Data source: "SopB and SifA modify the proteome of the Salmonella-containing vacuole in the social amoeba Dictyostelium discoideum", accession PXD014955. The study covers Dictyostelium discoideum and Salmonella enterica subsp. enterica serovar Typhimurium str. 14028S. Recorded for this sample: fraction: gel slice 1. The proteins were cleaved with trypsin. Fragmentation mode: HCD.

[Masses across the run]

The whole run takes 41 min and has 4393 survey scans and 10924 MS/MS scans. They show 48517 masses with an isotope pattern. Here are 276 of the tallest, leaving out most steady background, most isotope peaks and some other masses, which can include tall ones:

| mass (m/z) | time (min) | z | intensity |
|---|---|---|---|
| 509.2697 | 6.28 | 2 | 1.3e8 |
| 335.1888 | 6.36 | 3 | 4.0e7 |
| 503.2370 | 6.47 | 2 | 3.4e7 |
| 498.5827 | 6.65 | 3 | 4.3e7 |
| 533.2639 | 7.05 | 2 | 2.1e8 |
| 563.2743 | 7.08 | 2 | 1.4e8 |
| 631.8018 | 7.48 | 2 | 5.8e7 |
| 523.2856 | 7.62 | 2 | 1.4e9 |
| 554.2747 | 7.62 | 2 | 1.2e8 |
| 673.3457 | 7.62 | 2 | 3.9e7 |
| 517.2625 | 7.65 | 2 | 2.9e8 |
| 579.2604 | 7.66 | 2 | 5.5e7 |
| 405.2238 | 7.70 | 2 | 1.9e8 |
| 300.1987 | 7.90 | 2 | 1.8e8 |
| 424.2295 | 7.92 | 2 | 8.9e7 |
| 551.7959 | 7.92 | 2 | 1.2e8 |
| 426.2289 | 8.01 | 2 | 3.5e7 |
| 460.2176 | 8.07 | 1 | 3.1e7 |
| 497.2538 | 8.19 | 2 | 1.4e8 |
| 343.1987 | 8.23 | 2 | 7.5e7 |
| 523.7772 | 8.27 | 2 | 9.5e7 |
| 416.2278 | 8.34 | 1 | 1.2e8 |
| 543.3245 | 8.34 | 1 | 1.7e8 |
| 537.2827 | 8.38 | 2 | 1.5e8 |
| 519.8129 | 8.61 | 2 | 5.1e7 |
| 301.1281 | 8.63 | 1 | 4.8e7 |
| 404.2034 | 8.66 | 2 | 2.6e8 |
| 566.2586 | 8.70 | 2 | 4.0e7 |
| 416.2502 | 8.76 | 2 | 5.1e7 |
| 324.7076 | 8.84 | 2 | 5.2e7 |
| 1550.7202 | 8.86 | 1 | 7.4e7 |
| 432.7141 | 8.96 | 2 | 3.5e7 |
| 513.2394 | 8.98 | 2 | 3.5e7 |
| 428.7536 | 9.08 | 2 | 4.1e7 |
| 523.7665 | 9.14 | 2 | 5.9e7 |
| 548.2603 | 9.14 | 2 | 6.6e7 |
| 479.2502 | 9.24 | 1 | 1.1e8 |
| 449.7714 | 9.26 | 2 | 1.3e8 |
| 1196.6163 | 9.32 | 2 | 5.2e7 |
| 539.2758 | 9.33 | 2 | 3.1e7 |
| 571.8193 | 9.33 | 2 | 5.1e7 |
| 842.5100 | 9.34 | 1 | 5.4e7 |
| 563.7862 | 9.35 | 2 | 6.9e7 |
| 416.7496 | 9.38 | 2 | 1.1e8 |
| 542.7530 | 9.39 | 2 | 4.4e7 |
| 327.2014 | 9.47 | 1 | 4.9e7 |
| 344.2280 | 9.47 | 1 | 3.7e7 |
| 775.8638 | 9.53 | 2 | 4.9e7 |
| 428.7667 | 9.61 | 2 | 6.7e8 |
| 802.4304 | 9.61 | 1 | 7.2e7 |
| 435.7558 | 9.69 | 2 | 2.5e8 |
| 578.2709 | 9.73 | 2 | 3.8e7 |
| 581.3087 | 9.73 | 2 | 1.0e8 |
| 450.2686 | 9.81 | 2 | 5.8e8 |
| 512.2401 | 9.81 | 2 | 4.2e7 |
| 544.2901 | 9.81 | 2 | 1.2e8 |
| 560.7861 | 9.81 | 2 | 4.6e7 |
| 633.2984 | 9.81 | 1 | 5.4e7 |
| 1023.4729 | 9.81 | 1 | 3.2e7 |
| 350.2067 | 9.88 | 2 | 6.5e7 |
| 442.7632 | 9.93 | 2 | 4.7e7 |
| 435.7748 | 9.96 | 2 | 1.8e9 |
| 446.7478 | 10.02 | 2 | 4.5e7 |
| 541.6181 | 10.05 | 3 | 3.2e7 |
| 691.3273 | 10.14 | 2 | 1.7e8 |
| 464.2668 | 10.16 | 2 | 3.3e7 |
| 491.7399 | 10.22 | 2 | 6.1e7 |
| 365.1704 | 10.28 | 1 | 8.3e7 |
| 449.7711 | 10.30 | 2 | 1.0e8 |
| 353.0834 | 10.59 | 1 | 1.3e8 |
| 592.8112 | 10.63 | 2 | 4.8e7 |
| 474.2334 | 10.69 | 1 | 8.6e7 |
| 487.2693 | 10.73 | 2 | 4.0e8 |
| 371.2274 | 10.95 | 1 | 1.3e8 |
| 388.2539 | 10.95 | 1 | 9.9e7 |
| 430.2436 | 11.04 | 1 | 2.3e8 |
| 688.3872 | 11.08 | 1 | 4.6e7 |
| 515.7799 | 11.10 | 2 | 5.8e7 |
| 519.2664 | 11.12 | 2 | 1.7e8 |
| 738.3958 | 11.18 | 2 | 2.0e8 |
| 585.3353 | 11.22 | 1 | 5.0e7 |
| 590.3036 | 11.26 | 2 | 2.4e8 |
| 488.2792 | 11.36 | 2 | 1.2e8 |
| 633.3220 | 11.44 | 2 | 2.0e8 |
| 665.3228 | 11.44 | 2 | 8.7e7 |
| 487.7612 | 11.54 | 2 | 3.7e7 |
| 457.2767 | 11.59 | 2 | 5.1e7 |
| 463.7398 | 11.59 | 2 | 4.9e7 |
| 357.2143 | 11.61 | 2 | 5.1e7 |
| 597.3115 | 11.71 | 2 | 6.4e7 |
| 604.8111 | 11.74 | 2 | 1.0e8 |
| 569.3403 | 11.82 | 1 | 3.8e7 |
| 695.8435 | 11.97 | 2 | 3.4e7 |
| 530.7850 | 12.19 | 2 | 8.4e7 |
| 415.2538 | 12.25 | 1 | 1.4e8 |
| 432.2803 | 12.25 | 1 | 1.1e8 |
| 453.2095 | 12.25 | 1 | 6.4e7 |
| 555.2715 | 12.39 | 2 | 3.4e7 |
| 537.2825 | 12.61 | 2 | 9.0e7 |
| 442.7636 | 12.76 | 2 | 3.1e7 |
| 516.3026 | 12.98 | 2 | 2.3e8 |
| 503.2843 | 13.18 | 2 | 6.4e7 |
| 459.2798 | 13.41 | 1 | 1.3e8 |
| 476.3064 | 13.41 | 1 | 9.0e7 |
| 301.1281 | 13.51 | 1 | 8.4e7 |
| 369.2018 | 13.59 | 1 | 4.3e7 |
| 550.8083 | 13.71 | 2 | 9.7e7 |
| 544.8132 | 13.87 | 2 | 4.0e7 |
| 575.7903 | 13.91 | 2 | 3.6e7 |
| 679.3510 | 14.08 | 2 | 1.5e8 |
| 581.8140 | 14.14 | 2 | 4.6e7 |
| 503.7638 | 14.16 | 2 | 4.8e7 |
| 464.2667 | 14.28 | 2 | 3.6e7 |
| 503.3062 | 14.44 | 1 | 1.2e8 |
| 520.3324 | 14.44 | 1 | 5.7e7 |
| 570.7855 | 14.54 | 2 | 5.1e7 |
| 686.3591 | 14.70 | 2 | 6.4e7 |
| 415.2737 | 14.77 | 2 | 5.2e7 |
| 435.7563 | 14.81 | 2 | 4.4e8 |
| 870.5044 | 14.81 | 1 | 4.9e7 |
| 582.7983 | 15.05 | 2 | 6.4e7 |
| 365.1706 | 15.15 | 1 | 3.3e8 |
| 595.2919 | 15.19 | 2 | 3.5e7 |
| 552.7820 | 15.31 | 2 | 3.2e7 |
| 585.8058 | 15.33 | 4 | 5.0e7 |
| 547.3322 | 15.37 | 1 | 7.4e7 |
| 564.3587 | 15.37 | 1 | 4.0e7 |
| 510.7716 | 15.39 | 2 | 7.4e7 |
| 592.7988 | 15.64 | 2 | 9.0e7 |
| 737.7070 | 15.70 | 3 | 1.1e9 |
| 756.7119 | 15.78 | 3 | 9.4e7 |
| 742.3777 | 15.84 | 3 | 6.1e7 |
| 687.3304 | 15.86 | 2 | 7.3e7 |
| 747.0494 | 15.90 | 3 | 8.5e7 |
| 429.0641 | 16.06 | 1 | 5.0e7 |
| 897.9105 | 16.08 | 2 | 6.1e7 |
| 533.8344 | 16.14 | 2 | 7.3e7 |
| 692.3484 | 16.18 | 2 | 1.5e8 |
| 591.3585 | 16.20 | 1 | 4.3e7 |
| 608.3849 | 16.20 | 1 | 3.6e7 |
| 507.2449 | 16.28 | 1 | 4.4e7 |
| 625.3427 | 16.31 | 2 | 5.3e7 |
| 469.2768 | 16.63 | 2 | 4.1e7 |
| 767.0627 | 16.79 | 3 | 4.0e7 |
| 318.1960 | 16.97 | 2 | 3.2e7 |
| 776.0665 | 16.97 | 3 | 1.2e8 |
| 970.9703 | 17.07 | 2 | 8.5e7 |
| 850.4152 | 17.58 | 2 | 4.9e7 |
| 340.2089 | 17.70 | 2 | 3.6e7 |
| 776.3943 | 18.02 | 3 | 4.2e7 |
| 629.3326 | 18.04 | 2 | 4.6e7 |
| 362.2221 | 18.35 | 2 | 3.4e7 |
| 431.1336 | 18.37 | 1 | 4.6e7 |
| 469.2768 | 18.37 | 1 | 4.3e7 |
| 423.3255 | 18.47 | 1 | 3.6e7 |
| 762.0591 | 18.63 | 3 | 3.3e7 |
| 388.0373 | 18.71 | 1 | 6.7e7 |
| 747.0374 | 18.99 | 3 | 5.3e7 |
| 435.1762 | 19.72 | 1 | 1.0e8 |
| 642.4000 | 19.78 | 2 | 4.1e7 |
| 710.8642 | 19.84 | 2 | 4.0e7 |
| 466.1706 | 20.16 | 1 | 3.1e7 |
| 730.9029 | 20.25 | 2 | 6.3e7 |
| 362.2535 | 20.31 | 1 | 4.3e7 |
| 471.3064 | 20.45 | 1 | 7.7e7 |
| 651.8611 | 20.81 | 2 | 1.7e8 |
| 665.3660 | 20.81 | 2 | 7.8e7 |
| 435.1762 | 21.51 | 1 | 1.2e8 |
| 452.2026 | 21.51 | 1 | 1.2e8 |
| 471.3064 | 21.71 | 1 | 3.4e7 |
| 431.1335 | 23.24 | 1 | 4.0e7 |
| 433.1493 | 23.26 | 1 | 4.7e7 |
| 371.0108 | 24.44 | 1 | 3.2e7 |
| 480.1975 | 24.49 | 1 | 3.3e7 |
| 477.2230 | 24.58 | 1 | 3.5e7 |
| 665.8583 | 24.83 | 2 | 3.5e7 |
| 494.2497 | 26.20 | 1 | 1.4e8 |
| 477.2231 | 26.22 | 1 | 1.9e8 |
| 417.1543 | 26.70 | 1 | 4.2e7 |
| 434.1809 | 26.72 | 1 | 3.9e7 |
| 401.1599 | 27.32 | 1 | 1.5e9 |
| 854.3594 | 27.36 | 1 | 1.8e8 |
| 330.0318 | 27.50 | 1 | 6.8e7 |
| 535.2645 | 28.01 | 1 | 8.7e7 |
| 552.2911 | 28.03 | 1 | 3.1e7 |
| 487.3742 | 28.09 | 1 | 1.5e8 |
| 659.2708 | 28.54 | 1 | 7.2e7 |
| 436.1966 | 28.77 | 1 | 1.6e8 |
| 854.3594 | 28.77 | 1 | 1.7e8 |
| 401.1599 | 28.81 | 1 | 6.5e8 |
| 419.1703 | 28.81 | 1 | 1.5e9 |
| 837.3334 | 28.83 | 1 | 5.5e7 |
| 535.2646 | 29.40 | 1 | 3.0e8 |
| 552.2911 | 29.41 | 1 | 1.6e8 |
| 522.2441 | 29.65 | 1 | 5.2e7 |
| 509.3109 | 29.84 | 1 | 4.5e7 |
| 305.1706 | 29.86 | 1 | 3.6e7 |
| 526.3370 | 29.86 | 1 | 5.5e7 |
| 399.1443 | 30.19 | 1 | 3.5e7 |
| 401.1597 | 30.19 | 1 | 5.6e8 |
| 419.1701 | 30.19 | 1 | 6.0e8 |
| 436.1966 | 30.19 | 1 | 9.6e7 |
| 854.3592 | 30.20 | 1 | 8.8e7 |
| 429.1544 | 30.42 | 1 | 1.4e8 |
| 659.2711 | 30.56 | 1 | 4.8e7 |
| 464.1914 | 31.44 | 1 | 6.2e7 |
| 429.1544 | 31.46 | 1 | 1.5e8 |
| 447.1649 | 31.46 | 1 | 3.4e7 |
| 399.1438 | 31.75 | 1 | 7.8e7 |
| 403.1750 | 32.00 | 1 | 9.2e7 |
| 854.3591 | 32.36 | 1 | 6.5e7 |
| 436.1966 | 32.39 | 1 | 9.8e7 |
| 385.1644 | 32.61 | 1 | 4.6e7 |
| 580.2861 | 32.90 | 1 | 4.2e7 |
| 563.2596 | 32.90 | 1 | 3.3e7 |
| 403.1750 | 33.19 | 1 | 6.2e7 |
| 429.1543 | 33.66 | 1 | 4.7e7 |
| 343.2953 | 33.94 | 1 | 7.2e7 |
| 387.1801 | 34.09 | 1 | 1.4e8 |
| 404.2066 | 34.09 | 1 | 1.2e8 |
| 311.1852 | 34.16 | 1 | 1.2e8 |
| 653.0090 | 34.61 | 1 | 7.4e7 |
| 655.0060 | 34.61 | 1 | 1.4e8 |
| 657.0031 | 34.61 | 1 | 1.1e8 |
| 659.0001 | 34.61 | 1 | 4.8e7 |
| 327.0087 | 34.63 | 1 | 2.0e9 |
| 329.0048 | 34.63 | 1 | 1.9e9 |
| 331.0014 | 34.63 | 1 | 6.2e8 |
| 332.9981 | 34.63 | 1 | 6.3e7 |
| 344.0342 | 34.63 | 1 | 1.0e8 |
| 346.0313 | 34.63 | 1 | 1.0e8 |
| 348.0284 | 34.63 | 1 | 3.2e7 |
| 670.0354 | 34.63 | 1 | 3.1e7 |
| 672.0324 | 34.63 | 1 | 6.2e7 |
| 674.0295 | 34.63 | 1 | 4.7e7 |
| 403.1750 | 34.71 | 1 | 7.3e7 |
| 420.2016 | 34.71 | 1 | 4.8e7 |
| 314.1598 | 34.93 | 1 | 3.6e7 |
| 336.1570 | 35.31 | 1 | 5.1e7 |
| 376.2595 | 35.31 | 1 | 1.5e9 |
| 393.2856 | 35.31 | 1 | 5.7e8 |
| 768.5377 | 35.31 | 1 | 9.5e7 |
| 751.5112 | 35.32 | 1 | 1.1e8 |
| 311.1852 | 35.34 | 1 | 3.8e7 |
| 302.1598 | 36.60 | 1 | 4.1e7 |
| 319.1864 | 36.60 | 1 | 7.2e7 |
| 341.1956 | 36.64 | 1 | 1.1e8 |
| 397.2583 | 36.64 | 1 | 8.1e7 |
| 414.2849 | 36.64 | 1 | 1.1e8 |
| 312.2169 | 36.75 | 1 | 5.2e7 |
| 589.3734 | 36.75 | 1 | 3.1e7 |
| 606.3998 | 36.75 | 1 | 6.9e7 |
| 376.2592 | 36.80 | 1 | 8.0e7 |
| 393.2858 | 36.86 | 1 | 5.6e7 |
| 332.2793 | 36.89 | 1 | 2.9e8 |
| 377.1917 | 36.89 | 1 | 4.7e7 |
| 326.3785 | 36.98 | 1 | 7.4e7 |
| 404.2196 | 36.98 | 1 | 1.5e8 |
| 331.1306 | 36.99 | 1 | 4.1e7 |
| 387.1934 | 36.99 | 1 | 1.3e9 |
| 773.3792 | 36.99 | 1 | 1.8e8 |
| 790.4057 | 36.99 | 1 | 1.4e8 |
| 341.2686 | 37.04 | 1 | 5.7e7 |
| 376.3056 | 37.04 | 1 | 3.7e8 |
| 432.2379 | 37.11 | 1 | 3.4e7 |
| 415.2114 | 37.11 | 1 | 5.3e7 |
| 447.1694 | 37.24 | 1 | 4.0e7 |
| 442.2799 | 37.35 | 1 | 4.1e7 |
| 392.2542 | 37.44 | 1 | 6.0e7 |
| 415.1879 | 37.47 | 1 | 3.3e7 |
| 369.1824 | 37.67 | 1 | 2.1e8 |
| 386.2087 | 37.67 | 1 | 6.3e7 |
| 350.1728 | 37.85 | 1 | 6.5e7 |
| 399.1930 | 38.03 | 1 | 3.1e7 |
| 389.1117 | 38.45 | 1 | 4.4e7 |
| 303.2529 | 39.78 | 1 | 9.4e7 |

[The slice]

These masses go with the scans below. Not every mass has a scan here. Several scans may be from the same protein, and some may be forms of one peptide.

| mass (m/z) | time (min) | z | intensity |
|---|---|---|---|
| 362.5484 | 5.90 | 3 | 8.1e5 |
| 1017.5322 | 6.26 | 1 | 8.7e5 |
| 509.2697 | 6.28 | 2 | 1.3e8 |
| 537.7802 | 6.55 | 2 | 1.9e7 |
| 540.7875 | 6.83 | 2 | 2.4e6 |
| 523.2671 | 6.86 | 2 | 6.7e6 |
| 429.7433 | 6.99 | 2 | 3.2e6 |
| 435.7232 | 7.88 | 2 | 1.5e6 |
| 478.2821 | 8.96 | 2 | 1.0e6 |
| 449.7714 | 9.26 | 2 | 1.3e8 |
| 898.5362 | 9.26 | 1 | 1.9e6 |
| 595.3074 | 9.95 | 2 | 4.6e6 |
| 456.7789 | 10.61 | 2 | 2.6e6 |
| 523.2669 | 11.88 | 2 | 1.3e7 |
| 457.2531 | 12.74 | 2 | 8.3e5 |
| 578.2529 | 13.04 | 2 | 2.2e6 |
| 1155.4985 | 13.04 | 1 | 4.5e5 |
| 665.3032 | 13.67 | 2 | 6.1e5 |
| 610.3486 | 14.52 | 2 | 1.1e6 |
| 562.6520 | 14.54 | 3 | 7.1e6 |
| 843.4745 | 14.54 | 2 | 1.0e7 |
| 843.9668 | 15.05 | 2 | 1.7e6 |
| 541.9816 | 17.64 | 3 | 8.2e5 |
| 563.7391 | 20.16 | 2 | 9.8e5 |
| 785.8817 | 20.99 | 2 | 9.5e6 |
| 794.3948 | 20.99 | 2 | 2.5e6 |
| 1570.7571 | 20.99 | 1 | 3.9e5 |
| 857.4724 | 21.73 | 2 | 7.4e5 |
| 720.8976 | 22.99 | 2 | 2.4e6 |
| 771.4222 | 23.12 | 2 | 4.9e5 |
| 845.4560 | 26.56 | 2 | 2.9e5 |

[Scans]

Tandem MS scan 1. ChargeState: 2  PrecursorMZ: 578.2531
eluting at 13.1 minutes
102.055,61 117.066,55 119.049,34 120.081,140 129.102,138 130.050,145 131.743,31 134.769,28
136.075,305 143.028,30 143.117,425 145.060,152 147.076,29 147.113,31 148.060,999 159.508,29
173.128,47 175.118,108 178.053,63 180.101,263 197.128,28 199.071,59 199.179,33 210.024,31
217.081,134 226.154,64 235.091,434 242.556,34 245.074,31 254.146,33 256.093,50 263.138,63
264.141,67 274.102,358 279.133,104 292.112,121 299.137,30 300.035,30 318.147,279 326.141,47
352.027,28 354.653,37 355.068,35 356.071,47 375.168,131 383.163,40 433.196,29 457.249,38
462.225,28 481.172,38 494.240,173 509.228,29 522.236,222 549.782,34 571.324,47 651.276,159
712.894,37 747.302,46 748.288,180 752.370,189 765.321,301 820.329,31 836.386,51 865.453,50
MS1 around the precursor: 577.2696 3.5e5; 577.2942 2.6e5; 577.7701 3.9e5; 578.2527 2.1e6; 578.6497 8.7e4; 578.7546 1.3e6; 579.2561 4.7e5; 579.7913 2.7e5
Proposed sequence: (+57.02)-LM(+15.99)GFEGGVGSE [fairly high]
Ions assigned: 102.055 -> imm E; 117.066 -> internal-GS-CO; 120.081 -> imm F; 130.050 -> y1-H2O; 143.117 -> a1; 145.060 -> internal-GS; 148.060 -> y1; 217.081 -> y2-H2O; 235.091 -> y2; 254.146 -> b2-CH4SO; 274.102 -> y3-H2O; 292.112 -> y3; 318.147 -> b2; 375.168 -> b3; 481.172 -> internal-M(+15.99)GFE; 494.240 -> a4; 522.236 -> b4; 651.276 -> b5; 747.302 -> b7-H2O; 765.321 -> b7

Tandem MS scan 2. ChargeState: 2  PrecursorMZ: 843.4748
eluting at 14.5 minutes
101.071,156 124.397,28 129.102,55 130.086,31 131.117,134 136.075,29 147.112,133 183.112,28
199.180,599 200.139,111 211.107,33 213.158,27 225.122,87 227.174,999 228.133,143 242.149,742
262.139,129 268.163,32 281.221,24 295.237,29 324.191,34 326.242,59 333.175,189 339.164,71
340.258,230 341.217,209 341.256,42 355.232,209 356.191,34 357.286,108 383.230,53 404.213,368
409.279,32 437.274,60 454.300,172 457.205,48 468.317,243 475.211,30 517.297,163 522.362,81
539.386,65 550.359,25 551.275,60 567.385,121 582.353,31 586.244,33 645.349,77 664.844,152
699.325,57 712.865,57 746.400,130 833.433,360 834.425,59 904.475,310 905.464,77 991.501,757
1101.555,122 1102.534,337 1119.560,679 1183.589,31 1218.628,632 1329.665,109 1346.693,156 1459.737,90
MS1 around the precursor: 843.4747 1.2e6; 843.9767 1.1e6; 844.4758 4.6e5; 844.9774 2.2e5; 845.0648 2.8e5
Proposed sequence: LLLQVQSASTQIAADK [high]
Ions assigned: 101.071 -> imm Q; 129.102 -> y1-H2O; 130.086 -> y1-NH3; 147.112 -> y1; 199.180 -> a2; 200.139 -> internal-QV-CO; 227.174 -> b2; 228.133 -> internal-QV; 242.149 -> internal-LQ; 262.139 -> y2; 333.175 -> y3; 340.258 -> b3; 341.217 -> internal-LQV; 355.232 -> internal-LLQ; 356.191 -> internal-QVQ; 404.213 -> y4; 454.300 -> internal-LLQV; 468.317 -> b4; 517.297 -> y5; 539.386 -> a5; 550.359 -> b5-NH3; 551.275 -> y11-H2O++; 567.385 -> b5; 645.349 -> y6; 664.844 -> y13-H2O++; 746.400 -> y7; 833.433 -> y8; 904.475 -> y9; 991.501 -> y10; 1101.555 -> y11-H2O; 1102.534 -> y11-NH3; 1119.560 -> y11; 1218.628 -> y12; 1329.665 -> y13-NH3; 1346.693 -> y13

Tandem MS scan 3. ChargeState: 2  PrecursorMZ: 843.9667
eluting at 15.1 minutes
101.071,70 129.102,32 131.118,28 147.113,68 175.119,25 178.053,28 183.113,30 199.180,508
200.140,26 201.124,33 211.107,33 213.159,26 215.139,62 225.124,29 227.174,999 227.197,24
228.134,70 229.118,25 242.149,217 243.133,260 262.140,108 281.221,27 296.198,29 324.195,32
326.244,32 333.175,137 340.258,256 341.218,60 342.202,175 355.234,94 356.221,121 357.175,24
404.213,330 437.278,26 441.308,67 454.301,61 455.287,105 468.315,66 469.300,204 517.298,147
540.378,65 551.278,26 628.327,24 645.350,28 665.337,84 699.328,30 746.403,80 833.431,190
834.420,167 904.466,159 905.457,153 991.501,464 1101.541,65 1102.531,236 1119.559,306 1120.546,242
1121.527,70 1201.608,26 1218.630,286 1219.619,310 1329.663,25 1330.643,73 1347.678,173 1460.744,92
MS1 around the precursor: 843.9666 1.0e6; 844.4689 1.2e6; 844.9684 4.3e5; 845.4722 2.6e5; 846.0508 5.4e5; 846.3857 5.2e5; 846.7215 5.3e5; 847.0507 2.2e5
Against scan 2, this peptide measures about 0.98 Da heavier. Shared peaks include scan 2's y5, y6, y7, y8, y9, y10, y11 and y12. Shifted by that mass: scan 2's b4 to 469.300, y13 to 1347.678.
Proposed sequence: LLLQ(+0.98)VQSASTQIAADK [fairly high]; else LLLQVQ(+0.98)SASTQIAADK [very low]
Ions assigned under the best match: 101.071 -> imm Q; 129.102 -> y1-H2O; 147.113 -> y1; 199.180 -> a2; 200.140 -> internal-VQ-CO; 201.124 -> internal-Q(+0.98)V-CO; 215.139 -> internal-LQ(+0.98)-CO; 227.174 -> b2; 228.134 -> internal-VQ; 229.118 -> internal-Q(+0.98)V; 242.149 -> internal-QI; 243.133 -> internal-LQ(+0.98); 262.140 -> y2; 333.175 -> y3; 340.258 -> b3; 342.202 -> internal-LQ(+0.98)V; 357.175 -> internal-Q(+0.98)VQ; 404.213 -> y4; 441.308 -> a4; 455.287 -> internal-LLQ(+0.98)V; 469.300 -> b4; 517.298 -> y5; 551.278 -> y11-H2O++; 628.327 -> y6-NH3; 645.350 -> y6; 665.337 -> y13-H2O++; 746.403 -> y7; 833.431 -> y8; 904.466 -> y9; 991.501 -> y10; 1101.541 -> y11-H2O; 1102.531 -> y11-NH3; 1119.559 -> y11; 1201.608 -> y12-NH3; 1218.630 -> y12; 1329.663 -> y13-H2O; 1330.643 -> y13-NH3; 1347.678 -> y13; 1460.744 -> y14

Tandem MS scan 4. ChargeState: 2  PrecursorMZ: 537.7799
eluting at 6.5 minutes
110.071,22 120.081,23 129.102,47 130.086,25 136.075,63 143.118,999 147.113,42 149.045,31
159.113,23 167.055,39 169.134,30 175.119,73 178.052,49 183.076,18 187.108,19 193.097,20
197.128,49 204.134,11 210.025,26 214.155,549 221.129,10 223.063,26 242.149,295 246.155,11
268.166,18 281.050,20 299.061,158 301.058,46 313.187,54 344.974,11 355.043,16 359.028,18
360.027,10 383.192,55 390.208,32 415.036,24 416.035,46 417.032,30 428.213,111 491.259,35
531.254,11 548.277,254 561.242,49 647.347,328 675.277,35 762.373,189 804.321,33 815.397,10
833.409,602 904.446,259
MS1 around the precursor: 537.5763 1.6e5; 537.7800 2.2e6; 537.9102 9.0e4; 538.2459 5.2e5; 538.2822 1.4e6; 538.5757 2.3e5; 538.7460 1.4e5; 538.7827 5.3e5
Proposed sequence: (+57.02)-LAADVGTGSAR [fairly high]
Ions assigned: 143.118 -> a1; 175.119 -> y1; 214.155 -> a2; 242.149 -> b2; 246.155 -> y2; 313.187 -> b3; 390.208 -> y4; 428.213 -> b4; 491.259 -> y5; 531.254 -> y6-NH3; 548.277 -> y6; 647.347 -> y7; 762.373 -> y8; 815.397 -> y9-H2O; 833.409 -> y9; 904.446 -> y10

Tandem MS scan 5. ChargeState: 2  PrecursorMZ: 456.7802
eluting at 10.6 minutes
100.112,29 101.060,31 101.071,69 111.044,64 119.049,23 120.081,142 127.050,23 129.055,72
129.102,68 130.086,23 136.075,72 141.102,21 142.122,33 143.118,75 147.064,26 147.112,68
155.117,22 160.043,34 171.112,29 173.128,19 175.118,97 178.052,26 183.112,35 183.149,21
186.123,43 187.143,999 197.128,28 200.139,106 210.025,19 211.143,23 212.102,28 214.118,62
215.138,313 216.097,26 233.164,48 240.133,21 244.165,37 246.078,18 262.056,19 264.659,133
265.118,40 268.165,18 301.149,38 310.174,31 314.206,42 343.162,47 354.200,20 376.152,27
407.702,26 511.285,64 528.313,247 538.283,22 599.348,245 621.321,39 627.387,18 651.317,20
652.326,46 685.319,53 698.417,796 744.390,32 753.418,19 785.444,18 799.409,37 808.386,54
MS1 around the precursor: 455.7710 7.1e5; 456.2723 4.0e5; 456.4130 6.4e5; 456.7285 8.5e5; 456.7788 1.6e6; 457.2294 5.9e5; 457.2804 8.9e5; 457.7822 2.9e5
Proposed sequence: TIVAPIE(+14.02)R [fairly high]
Ions assigned: 143.118 -> internal-VA-CO; 171.112 -> internal-VA; 175.118 -> y1; 183.149 -> internal-PI-CO; 187.143 -> a2; 197.128 -> b2-H2O; 211.143 -> internal-PI; 215.138 -> b2; 264.659 -> y4++; 268.165 -> internal-VAP; 301.149 -> y2-NH3; 314.206 -> b3; 354.200 -> internal-PIE(+14.02); 511.285 -> y4-NH3; 528.313 -> y4; 599.348 -> y5; 698.417 -> y6

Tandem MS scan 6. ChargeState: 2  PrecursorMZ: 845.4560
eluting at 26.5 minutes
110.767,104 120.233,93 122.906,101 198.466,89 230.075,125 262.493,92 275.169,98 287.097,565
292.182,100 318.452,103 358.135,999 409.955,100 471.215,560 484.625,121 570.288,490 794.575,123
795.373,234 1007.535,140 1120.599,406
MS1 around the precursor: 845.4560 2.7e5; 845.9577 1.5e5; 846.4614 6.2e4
Proposed sequence: (+27.99)-GSGGALVLVIYDEIQK [fairly high]
Ions assigned: 230.075 -> b3; 275.169 -> y2; 287.097 -> b4; 358.135 -> b5; 471.215 -> b6; 570.288 -> b7; 795.373 -> y6; 1007.535 -> y8

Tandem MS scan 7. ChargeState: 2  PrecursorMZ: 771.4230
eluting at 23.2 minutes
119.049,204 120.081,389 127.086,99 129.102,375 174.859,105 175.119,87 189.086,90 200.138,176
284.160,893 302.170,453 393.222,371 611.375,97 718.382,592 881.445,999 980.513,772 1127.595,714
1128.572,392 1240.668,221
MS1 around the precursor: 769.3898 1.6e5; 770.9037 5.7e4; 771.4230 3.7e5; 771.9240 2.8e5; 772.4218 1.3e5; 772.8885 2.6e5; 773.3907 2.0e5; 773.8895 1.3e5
Proposed sequence: TSLLFVYPLDFAR [high]
Ions assigned: 120.081 -> imm F; 175.119 -> y1; 189.086 -> b2; 284.160 -> b3-H2O; 302.170 -> b3; 393.222 -> y3; 718.382 -> y6; 881.445 -> y7; 980.513 -> y8; 1127.595 -> y9; 1240.668 -> y10

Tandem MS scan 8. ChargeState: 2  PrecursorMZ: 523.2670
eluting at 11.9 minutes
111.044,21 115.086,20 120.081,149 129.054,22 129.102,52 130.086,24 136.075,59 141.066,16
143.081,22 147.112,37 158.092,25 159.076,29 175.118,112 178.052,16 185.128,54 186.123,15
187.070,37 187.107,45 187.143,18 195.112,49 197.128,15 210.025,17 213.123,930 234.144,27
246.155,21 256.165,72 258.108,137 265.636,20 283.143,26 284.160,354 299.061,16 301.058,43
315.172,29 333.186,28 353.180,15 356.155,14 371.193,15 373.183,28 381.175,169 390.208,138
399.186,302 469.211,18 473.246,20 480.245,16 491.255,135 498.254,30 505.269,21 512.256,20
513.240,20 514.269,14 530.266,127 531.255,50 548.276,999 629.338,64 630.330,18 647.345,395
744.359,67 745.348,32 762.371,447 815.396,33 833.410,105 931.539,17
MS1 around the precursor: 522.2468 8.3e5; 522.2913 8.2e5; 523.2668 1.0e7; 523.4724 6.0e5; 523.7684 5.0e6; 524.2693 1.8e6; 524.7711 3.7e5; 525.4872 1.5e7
Against scan 4, the neutral mass is about 29.03 Da lighter. The peaks in common include scan 4's y1, y2, y4, y5, y6, y7, y8 and y9. Shifted by that mass: scan 4's b2 to 213.123, b3 to 284.160, b4 to 399.186.
Proposed sequence: (+27.99)-LAADVGTGSAR [fairly high]
Ions assigned: 115.086 -> internal-AA-CO; 141.066 -> internal-GT-H2O; 143.081 -> internal-AA; 158.092 -> y1-NH3; 159.076 -> internal-GT; 175.118 -> y1; 185.128 -> a2; 187.070 -> internal-AD; 195.112 -> b2-H2O; 213.123 -> b2; 246.155 -> y2; 256.165 -> a3; 258.108 -> internal-AAD; 265.636 -> y6-H2O++; 284.160 -> b3; 333.186 -> y3; 371.193 -> a4; 373.183 -> y4-NH3; 381.175 -> b4-H2O; 390.208 -> y4; 399.186 -> b4; 473.246 -> y5-H2O; 480.245 -> b5-H2O; 491.255 -> y5; 498.254 -> b5; 530.266 -> y6-H2O; 531.255 -> y6-NH3; 548.276 -> y6; 629.338 -> y7-H2O; 647.345 -> y7; 744.359 -> y8-H2O; 745.348 -> y8-NH3; 762.371 -> y8; 815.396 -> y9-H2O; 833.410 -> y9

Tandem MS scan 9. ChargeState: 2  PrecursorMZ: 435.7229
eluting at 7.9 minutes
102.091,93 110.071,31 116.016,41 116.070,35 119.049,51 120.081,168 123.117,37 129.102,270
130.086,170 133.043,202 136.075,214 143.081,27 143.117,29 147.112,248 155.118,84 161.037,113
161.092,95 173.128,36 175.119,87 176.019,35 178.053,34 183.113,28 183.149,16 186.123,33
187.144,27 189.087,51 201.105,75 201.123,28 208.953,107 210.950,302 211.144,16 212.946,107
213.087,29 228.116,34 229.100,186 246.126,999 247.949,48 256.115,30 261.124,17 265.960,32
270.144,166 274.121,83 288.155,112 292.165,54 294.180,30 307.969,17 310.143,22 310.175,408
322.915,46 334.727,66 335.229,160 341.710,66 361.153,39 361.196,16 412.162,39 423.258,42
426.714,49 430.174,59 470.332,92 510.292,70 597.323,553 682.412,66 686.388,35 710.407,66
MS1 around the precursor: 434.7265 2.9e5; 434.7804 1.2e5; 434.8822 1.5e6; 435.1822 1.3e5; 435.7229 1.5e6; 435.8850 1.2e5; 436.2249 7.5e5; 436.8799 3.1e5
Proposed sequence: C(+57.02)ISSIYK [high]
Ions assigned: 129.102 -> y1-H2O; 130.086 -> y1-NH3; 133.043 -> a1; 136.075 -> imm Y; 147.112 -> y1; 173.128 -> internal-IS-CO; 183.113 -> internal-IS-H2O; 201.123 -> internal-IS; 246.126 -> a2; 270.144 -> internal-ISS-H2O; 274.121 -> b2; 288.155 -> internal-ISS; 292.165 -> y2-H2O; 310.175 -> y2; 361.153 -> b3; 423.258 -> y3; 426.714 -> parent-H2O++; 430.174 -> b4-H2O; 510.292 -> y4; 597.323 -> y5; 710.407 -> y6

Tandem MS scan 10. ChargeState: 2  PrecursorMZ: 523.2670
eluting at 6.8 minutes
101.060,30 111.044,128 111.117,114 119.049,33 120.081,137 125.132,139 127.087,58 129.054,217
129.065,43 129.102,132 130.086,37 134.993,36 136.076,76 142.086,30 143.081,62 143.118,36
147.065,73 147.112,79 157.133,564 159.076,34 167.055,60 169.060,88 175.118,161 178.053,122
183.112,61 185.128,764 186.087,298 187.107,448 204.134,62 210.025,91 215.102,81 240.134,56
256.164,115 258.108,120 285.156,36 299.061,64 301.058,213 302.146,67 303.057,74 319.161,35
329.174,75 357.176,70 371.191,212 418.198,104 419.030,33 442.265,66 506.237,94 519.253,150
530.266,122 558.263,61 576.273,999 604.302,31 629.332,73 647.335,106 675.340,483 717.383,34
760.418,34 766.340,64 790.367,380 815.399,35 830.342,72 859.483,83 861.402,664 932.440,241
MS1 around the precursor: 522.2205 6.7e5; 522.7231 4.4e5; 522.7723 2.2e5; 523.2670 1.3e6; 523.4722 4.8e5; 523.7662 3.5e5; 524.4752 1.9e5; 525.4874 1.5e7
Proposed sequence: LAADVGTGS(+27.99)AR [fairly high]
Ions assigned: 143.081 -> internal-AA; 157.133 -> a2; 159.076 -> internal-GT; 175.118 -> y1; 185.128 -> b2; 187.107 -> internal-DV-CO; 215.102 -> internal-DV; 256.164 -> b3; 258.108 -> internal-AAD; 357.176 -> internal-AADV; 371.191 -> b4; 519.253 -> y5; 558.263 -> y6-H2O; 576.273 -> y6; 675.340 -> y7; 790.367 -> y8; 861.402 -> y9; 932.440 -> y10

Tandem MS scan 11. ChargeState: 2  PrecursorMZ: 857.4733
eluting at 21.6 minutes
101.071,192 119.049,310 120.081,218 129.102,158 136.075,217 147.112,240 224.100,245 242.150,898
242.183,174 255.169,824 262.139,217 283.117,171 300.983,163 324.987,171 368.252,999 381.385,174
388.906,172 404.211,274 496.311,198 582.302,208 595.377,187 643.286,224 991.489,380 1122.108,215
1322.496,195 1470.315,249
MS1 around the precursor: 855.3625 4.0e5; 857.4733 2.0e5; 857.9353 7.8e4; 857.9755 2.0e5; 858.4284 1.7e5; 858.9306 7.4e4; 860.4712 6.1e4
Relative to scan 2, this peptide measures about 28.00 Da heavier. The peaks in common include that scan's y1, y2 and y4. Shifted by that mass: that scan's b2 to 255.169, b3 to 368.252, b4 to 496.311, b5 to 595.377.
Proposed sequence: (+27.99)-LLLQVQSASTQIAADK [fairly high]
Ions assigned: 101.071 -> imm Q; 129.102 -> y1-H2O; 147.112 -> y1; 242.150 -> internal-LQ; 255.169 -> b2; 262.139 -> y2; 368.252 -> b3; 404.211 -> y4; 496.311 -> b4; 595.377 -> b5

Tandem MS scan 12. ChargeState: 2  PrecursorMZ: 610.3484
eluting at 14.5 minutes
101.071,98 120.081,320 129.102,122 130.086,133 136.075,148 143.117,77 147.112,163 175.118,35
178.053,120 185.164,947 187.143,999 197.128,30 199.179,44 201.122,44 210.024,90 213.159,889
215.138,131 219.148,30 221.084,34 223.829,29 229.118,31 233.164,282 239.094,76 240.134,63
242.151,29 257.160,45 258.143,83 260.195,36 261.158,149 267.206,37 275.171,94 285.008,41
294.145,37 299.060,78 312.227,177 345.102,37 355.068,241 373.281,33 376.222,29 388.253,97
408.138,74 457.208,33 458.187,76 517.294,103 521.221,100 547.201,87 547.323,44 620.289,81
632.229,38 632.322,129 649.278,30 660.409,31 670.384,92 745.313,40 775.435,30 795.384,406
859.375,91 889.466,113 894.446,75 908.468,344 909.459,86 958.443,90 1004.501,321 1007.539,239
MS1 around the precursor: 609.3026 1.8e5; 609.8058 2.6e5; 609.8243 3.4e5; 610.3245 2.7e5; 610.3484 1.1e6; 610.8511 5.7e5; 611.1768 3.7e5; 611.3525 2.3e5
Compared with scan 6, this peptide measures about 470.22 Da lighter. Shared peaks include scan 6's y2, y6 and y8.
Proposed sequence: VLVIYDEIQK [high]
Ions assigned: 101.071 -> imm Q; 129.102 -> y1-H2O; 130.086 -> y1-NH3; 136.075 -> imm Y; 147.112 -> y1; 185.164 -> a2; 213.159 -> b2; 242.151 -> internal-IQ; 257.160 -> y2-H2O; 258.143 -> y2-NH3; 275.171 -> y2; 312.227 -> b3; 376.222 -> internal-VIY; 388.253 -> y3; 408.138 -> internal-YDE; 517.294 -> y4; 521.221 -> internal-IYDE; 632.322 -> y5; 795.384 -> y6; 908.468 -> y7; 1007.539 -> y8

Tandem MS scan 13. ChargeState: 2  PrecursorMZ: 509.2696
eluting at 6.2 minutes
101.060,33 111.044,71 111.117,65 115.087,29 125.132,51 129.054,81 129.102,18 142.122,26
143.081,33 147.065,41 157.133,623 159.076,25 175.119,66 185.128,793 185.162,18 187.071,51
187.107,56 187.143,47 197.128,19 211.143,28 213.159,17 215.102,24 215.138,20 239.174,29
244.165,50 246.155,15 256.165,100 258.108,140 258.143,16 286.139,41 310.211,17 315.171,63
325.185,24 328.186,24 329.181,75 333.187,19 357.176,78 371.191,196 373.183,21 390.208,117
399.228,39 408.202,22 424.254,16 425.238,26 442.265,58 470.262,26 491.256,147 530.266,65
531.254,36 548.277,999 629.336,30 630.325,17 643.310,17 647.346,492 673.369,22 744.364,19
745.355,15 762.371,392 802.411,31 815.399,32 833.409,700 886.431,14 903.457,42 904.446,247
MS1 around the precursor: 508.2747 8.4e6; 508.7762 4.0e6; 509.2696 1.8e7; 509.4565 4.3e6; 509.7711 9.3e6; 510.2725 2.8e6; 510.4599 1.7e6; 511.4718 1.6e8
Relative to scan 4, the neutral mass is about 57.02 Da lighter. The peaks in common include that scan's y2, y4, y5, y6, y7, y8, y9 and y10. Shifted by that mass: scan 4's b2 to 185.128, b3 to 256.165, b4 to 371.191.
Proposed sequence: LAADVGTGSAR [high]
Ions assigned: 115.087 -> internal-AA-CO; 143.081 -> internal-AA; 157.133 -> a2; 159.076 -> internal-GT; 175.119 -> y1; 185.128 -> b2; 187.071 -> internal-AD; 187.107 -> internal-DV-CO; 215.102 -> internal-DV; 246.155 -> y2; 256.165 -> b3; 258.108 -> internal-AAD; 258.143 -> internal-VGT; 286.139 -> internal-ADV; 315.171 -> y7-H2O++; 333.187 -> y3; 357.176 -> internal-AADV; 371.191 -> b4; 373.183 -> y4-NH3; 390.208 -> y4; 408.202 -> y9-H2O++; 442.265 -> a5; 470.262 -> b5; 491.256 -> y5; 530.266 -> y6-H2O; 531.254 -> y6-NH3; 548.277 -> y6; 629.336 -> y7-H2O; 630.325 -> y7-NH3; 647.346 -> y7; 744.364 -> y8-H2O; 762.371 -> y8; 815.399 -> y9-H2O; 833.409 -> y9; 886.431 -> y10-H2O; 904.446 -> y10

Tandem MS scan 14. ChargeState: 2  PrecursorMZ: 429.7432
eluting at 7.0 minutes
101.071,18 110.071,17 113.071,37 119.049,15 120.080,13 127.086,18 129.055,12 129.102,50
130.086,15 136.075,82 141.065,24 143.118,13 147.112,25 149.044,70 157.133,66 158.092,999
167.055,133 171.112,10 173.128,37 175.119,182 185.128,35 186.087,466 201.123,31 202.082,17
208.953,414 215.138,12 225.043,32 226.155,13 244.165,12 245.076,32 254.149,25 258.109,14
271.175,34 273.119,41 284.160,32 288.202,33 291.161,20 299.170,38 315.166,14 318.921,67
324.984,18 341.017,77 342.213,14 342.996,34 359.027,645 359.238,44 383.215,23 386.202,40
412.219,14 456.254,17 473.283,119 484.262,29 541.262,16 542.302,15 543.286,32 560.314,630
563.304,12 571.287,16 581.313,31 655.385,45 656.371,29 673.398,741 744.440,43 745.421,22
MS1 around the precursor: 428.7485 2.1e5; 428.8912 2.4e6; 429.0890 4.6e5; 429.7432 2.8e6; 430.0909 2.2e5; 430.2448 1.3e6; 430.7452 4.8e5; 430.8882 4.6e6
Proposed sequence: (+57.02)-GALSNAIR [fairly high]
Ions assigned: 157.133 -> internal-AL-CO; 158.092 -> a2; 173.128 -> internal-LS-CO; 175.119 -> y1; 185.128 -> internal-AL; 186.087 -> b2; 201.123 -> internal-LS; 202.082 -> internal-SN; 271.175 -> a3; 273.119 -> internal-SNA; 288.202 -> y2; 299.170 -> b3; 315.166 -> internal-LSN; 342.213 -> y3-NH3; 359.238 -> y3; 386.202 -> b4; 456.254 -> y4-NH3; 473.283 -> y4; 542.302 -> y5-H2O; 543.286 -> y5-NH3; 560.314 -> y5; 571.287 -> b6; 655.385 -> y6-H2O; 656.371 -> y6-NH3; 673.398 -> y6; 744.440 -> y7

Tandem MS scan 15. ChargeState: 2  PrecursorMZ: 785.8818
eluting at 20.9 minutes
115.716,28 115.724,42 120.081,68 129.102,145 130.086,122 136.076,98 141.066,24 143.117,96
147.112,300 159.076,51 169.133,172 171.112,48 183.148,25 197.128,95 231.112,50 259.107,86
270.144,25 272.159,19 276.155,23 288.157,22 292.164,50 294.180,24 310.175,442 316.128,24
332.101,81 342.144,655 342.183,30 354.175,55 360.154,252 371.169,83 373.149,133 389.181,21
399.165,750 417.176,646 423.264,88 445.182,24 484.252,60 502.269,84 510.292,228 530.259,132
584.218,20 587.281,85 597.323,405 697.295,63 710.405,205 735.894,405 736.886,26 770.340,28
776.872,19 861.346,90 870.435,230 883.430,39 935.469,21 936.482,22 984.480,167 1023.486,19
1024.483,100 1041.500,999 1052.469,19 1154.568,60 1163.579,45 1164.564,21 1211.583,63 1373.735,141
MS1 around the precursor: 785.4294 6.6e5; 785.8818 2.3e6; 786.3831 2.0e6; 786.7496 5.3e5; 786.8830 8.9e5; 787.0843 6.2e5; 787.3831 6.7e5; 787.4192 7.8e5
Compared with scan 9, this peptide measures about 700.32 Da heavier. The peaks in common include scan 9's y1, y2, y4, y5 and y6.
Proposed sequence: (-17.03)-QFTGLGNC(+57.02)ISSIYK [high]
Ions assigned: 120.081 -> imm F; 129.102 -> y1-H2O; 130.086 -> y1-NH3; 136.076 -> imm Y; 141.066 -> internal-TG-H2O; 143.117 -> internal-GL-CO; 147.112 -> y1; 159.076 -> internal-TG; 171.112 -> internal-GL; 231.112 -> a2; 259.107 -> b2; 270.144 -> internal-ISS-H2O; 272.159 -> internal-TGL; 288.157 -> internal-ISS; 292.164 -> y2-H2O; 310.175 -> y2; 332.101 -> internal-GNC(+57.02); 342.144 -> b3-H2O; 360.154 -> b3; 389.181 -> a4; 399.165 -> b4-H2O; 417.176 -> b4; 445.182 -> internal-LGNC(+57.02); 510.292 -> y4; 530.259 -> b5; 587.281 -> b6; 597.323 -> y5; 710.405 -> y6; 776.872 -> parent-H2O++; 861.346 -> b8; 870.435 -> y7; 984.480 -> y8; 1023.486 -> y9-H2O; 1024.483 -> y9-NH3; 1041.500 -> y9

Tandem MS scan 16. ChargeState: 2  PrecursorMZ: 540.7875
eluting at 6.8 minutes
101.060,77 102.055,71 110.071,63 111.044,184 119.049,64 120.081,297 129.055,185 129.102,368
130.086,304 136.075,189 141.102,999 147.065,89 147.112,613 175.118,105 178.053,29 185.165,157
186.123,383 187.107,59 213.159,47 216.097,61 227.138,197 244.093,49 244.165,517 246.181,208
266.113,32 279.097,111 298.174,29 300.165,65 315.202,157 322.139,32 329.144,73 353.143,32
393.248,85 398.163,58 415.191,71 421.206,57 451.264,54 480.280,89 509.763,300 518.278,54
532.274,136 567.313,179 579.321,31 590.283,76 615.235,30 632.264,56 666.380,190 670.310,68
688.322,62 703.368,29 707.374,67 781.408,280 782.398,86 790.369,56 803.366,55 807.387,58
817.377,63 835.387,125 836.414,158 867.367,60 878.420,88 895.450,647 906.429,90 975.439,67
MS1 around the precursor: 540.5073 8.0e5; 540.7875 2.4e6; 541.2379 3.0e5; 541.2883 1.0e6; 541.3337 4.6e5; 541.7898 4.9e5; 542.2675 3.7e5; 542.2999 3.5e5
Proposed sequence: (+57.02)-KNDVSSFVK [medium]; else K(+57.02)NDVSSFVK [very low]
Ions assigned under the best match: 120.081 -> imm F; 129.102 -> y1-H2O; 130.086 -> y1-NH3; 147.112 -> y1; 186.123 -> b1; 187.107 -> internal-VS; 246.181 -> y2; 300.165 -> b2; 322.139 -> internal-SSF; 329.144 -> internal-NDV; 393.248 -> y3; 398.163 -> b3-NH3; 415.191 -> b3; 421.206 -> internal-VSSF; 480.280 -> y4; 532.274 -> parent-NH3++; 567.313 -> y5; 666.380 -> y6; 670.310 -> b6-H2O; 688.322 -> b6; 781.408 -> y7; 817.377 -> b7-H2O; 835.387 -> b7; 878.420 -> y8-NH3; 895.450 -> y8

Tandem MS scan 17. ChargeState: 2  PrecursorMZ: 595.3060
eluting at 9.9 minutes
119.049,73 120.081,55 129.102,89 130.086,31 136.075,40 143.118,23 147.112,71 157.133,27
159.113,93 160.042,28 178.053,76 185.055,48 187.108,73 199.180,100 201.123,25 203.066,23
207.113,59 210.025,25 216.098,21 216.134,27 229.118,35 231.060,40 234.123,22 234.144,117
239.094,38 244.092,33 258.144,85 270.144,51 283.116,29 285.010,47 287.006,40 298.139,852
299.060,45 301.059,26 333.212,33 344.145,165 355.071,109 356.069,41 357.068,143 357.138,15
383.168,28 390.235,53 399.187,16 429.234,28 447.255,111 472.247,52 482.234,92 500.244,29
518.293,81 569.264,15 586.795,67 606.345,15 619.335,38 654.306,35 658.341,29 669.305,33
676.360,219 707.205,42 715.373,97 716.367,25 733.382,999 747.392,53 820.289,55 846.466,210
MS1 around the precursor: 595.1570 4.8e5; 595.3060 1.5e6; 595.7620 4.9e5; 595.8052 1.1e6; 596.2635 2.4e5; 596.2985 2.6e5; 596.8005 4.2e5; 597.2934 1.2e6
Proposed sequence: (+27.99)-DSLIGGTAGGVSK [medium]; else DS(+27.99)LIGGTAGGVSK [very low]
Ions assigned under the best match: 129.102 -> y1-H2O; 130.086 -> y1-NH3; 147.112 -> y1; 159.113 -> internal-VS-CO; 187.108 -> internal-VS; 201.123 -> internal-SL; 203.066 -> a2; 216.098 -> internal-GGT; 216.134 -> y2-H2O; 231.060 -> b2; 234.144 -> y2; 333.212 -> y3; 344.145 -> b3; 390.235 -> y4; 447.255 -> y5; 518.293 -> y6; 586.795 -> parent-NH3++; 619.335 -> y7; 654.306 -> b7-H2O; 676.360 -> y8; 715.373 -> y9-H2O; 733.382 -> y9; 846.466 -> y10

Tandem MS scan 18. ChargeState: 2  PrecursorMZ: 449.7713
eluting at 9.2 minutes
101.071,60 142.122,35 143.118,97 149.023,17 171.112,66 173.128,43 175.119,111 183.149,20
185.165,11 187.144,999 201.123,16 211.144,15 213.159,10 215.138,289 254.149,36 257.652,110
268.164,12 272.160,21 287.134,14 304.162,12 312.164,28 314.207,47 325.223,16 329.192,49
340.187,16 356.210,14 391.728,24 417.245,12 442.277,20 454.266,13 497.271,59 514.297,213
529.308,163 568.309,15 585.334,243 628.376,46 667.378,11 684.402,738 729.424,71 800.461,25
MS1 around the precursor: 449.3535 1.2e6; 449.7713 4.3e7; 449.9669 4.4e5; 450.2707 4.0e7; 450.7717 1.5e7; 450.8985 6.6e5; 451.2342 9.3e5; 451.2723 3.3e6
Against scan 5, this peptide measures about 14.02 Da lighter. Recurring here: that scan's b2, b3 and y1. Moved by the same mass, divided by the ion's charge: that scan's y4 to 514.297, y4++ to 257.652, y5 to 585.334, y6 to 684.402.
Proposed sequence: TIVAPIER [high]
Ions assigned: 143.118 -> internal-VA-CO; 171.112 -> internal-VA; 175.119 -> y1; 183.149 -> internal-PI-CO; 185.165 -> internal-IV-CO; 187.144 -> a2; 211.144 -> internal-PI; 213.159 -> internal-IV; 215.138 -> b2; 257.652 -> y4++; 268.164 -> internal-VAP; 287.134 -> y2-NH3; 304.162 -> y2; 314.207 -> b3; 340.187 -> internal-PIE; 417.245 -> y3; 497.271 -> y4-NH3; 514.297 -> y4; 568.309 -> y5-NH3; 585.334 -> y5; 667.378 -> y6-NH3; 684.402 -> y6

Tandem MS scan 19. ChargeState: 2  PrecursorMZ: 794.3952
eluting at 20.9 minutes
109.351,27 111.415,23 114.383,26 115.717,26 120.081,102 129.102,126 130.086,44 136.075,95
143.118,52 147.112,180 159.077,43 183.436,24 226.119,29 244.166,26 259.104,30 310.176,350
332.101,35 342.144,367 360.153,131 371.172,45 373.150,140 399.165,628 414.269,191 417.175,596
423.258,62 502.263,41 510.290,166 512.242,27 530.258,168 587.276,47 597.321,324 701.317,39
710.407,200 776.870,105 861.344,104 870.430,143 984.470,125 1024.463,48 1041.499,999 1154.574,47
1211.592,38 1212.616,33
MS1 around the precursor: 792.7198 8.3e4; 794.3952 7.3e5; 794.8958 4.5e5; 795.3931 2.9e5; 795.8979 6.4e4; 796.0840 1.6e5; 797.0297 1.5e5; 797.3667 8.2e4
Relative to scan 15, this peptide measures about 17.03 Da heavier. Shared peaks include that scan's y1, y2, y4, y5, y6, y7, y8 and y9.
Proposed sequence: QFTGLGNC(+57.02)ISSIYK [high]
Ions assigned: 120.081 -> imm F; 129.102 -> y1-H2O; 130.086 -> y1-NH3; 136.075 -> imm Y; 147.112 -> y1; 159.077 -> internal-TG; 259.104 -> b2-NH3; 310.176 -> y2; 332.101 -> internal-GNC(+57.02); 360.153 -> b3-NH3; 417.175 -> b4-NH3; 423.258 -> y3; 510.290 -> y4; 512.242 -> y9-H2O++; 530.258 -> b5-NH3; 587.276 -> b6-NH3; 597.321 -> y5; 701.317 -> b7-NH3; 710.407 -> y6; 861.344 -> b8-NH3; 870.430 -> y7; 984.470 -> y8; 1024.463 -> y9-NH3; 1041.499 -> y9; 1154.574 -> y10; 1211.592 -> y11

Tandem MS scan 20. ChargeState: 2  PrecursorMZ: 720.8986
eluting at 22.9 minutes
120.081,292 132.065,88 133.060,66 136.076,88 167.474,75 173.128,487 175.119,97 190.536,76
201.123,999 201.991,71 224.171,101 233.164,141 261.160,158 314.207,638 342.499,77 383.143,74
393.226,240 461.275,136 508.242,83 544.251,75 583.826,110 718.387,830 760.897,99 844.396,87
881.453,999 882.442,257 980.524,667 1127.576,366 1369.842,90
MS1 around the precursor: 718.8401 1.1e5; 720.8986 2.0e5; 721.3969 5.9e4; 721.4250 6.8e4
Relative to scan 7, the neutral mass is about 101.05 Da lighter. Recurring here: scan 7's y1, y3, y6, y7, y8 and y9. Shifted by that mass: that scan's b3 to 201.123 (b2 here).
Proposed sequence: SLLFVYPLDFAR [high]
Ions assigned: 120.081 -> imm F; 136.076 -> imm Y; 173.128 -> a2; 175.119 -> y1; 201.123 -> b2; 233.164 -> internal-LF-CO; 261.160 -> internal-LF; 314.207 -> b3; 393.226 -> y3; 461.275 -> b4; 508.242 -> y4; 718.387 -> y6; 881.453 -> y7; 980.524 -> y8; 1127.576 -> y9

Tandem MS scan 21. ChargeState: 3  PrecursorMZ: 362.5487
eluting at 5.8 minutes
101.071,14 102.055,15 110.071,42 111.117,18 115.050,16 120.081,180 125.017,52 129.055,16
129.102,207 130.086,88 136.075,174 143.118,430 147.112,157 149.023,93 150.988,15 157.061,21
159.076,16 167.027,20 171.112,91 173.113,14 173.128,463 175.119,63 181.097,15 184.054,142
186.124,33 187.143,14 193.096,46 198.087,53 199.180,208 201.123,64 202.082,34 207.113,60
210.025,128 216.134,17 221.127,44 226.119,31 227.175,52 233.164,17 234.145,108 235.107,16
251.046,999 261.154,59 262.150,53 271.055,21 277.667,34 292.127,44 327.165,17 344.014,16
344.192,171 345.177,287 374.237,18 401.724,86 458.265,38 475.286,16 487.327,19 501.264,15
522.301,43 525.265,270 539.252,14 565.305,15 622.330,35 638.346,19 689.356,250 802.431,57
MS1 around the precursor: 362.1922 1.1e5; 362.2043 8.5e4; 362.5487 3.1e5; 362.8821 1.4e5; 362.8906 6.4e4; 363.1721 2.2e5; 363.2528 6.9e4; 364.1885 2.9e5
Proposed sequence: GILLGENNKK [fairly high]
Ions assigned: 102.055 -> imm E; 129.102 -> y1-H2O; 130.086 -> y1-NH3; 143.118 -> a2; 147.112 -> y1; 171.112 -> b2; 345.177 -> y6++; 401.724 -> y7++; 458.265 -> y8++; 689.356 -> y6; 802.431 -> y7

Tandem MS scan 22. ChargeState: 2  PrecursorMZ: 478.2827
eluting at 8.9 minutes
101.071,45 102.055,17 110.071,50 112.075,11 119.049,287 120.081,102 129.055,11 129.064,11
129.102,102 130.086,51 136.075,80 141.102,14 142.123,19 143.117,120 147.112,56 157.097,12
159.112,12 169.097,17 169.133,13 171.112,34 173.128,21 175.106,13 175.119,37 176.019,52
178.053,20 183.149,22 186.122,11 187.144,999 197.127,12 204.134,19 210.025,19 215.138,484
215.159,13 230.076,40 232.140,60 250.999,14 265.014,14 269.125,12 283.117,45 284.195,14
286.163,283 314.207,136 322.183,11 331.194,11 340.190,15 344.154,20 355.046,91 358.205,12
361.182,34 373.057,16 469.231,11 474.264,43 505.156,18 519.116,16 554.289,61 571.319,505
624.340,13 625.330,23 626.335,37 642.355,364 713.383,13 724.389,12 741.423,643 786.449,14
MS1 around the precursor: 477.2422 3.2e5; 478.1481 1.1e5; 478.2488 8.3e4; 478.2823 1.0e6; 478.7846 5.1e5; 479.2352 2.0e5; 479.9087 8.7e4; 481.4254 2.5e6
Against scan 18, the neutral mass is about 57.02 Da heavier. Recurring here: scan 18's b2, b3 and y1. Moved by the same mass, divided by the ion's charge: scan 18's y2 to 361.182, y3 to 474.264, y4 to 571.319, y4++ to 286.163, y5 to 642.355.
Proposed sequence: TIVAPIE(+57.02)R [medium]
Ions assigned: 141.102 -> internal-AP-CO; 143.117 -> internal-VA-CO; 169.097 -> internal-AP; 171.112 -> internal-VA; 175.119 -> y1; 187.144 -> a2; 197.127 -> b2-H2O; 215.138 -> b2; 284.195 -> internal-IVA; 286.163 -> y4++; 314.207 -> b3; 344.154 -> y2-NH3; 361.182 -> y2; 474.264 -> y3; 554.289 -> y4-NH3; 571.319 -> y4; 624.340 -> y5-H2O; 625.330 -> y5-NH3; 642.355 -> y5; 741.423 -> y6

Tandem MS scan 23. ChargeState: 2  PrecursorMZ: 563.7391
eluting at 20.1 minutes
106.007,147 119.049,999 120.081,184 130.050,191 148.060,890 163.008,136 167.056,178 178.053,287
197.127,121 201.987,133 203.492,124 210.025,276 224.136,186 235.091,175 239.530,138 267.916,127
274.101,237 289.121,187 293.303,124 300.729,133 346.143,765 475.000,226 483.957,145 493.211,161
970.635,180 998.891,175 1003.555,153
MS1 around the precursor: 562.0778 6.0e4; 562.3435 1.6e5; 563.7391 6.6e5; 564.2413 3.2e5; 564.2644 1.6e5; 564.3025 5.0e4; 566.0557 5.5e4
Compared with scan 1, the neutral mass is about 29.03 Da lighter. Shared peaks include scan 1's y1 and y2. Moved by the same mass: that scan's b2 to 289.121, b3 to 346.143, b4 to 493.211.
Proposed sequence: (+27.99)-LM(+15.99)GFEGGVGSE [fairly high]
Ions assigned: 120.081 -> imm F; 130.050 -> y1-H2O; 148.060 -> y1; 235.091 -> y2; 274.101 -> y3-H2O; 289.121 -> b2; 346.143 -> b3; 493.211 -> b4

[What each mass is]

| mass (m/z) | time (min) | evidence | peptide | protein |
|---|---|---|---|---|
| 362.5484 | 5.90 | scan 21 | GILLGENNKK | ancA |
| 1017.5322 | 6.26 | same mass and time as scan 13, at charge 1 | LAADVGTGSAR | ancA |
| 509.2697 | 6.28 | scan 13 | LAADVGTGSAR | ancA |
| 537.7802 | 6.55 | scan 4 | (+57.02)-LAADVGTGSAR | ancA |
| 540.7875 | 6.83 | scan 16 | (+57.02)-KNDVSSFVK (site uncertain) | ancA |
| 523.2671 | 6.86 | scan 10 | LAADVGTGS(+27.99)AR | ancA |
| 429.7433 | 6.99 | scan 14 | (+57.02)-GALSNAIR | ancA |
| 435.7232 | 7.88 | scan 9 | C(+57.02)ISSIYK | ancA |
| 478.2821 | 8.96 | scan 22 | TIVAPIE(+57.02)R (uncertain) | ancA, if the peptide is right |
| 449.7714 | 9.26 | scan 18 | TIVAPIER | ancA |
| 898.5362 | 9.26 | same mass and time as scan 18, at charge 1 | TIVAPIER | ancA |
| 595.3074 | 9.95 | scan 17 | (+27.99)-DSLIGGTAGGVSK (uncertain) | ancA, if the peptide is right |
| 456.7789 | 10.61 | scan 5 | TIVAPIE(+14.02)R | ancA |
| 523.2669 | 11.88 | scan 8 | (+27.99)-LAADVGTGSAR | ancA |
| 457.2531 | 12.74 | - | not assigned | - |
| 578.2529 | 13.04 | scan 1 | (+57.02)-LM(+15.99)GFEGGVGSE | ancA |
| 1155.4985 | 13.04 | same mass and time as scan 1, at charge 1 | (+57.02)-LM(+15.99)GFEGGVGSE | ancA |
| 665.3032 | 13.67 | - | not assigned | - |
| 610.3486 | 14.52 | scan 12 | VLVIYDEIQK | ancA |
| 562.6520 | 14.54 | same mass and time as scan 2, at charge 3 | LLLQVQSASTQIAADK | ancA |
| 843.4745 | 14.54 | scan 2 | LLLQVQSASTQIAADK | ancA |
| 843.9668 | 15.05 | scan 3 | LLLQ(+0.98)VQSASTQIAADK (site uncertain) | ancA |
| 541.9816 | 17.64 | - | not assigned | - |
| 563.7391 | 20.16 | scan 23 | (+27.99)-LM(+15.99)GFEGGVGSE | ancA |
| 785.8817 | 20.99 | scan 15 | (-17.03)-QFTGLGNC(+57.02)ISSIYK | ancA |
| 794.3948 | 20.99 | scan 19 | QFTGLGNC(+57.02)ISSIYK | ancA |
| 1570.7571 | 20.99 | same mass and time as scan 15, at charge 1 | (-17.03)-QFTGLGNC(+57.02)ISSIYK | ancA |
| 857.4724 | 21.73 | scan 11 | (+27.99)-LLLQVQSASTQIAADK | ancA |
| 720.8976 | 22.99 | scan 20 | SLLFVYPLDFAR | ancA |
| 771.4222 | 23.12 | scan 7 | TSLLFVYPLDFAR | ancA |
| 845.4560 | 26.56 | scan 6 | (+27.99)-GSGGALVLVIYDEIQK | ancA |

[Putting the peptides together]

- Scans 1, 2, 3, 4, 5, 6, 7, 8, 9, 10, 11, 12, 13, 14, 15, 16, 18, 19, 20, 21 and 23: 13 peptides of Mitochondrial substrate carrier family protein ancA (ancA, O97470). These scans cover residues 6-14, 28-35, 38-53, 129-141, 144-168, 202-211 and 275-309 of its 309 residues. Scans 17 and 22 may belong here too.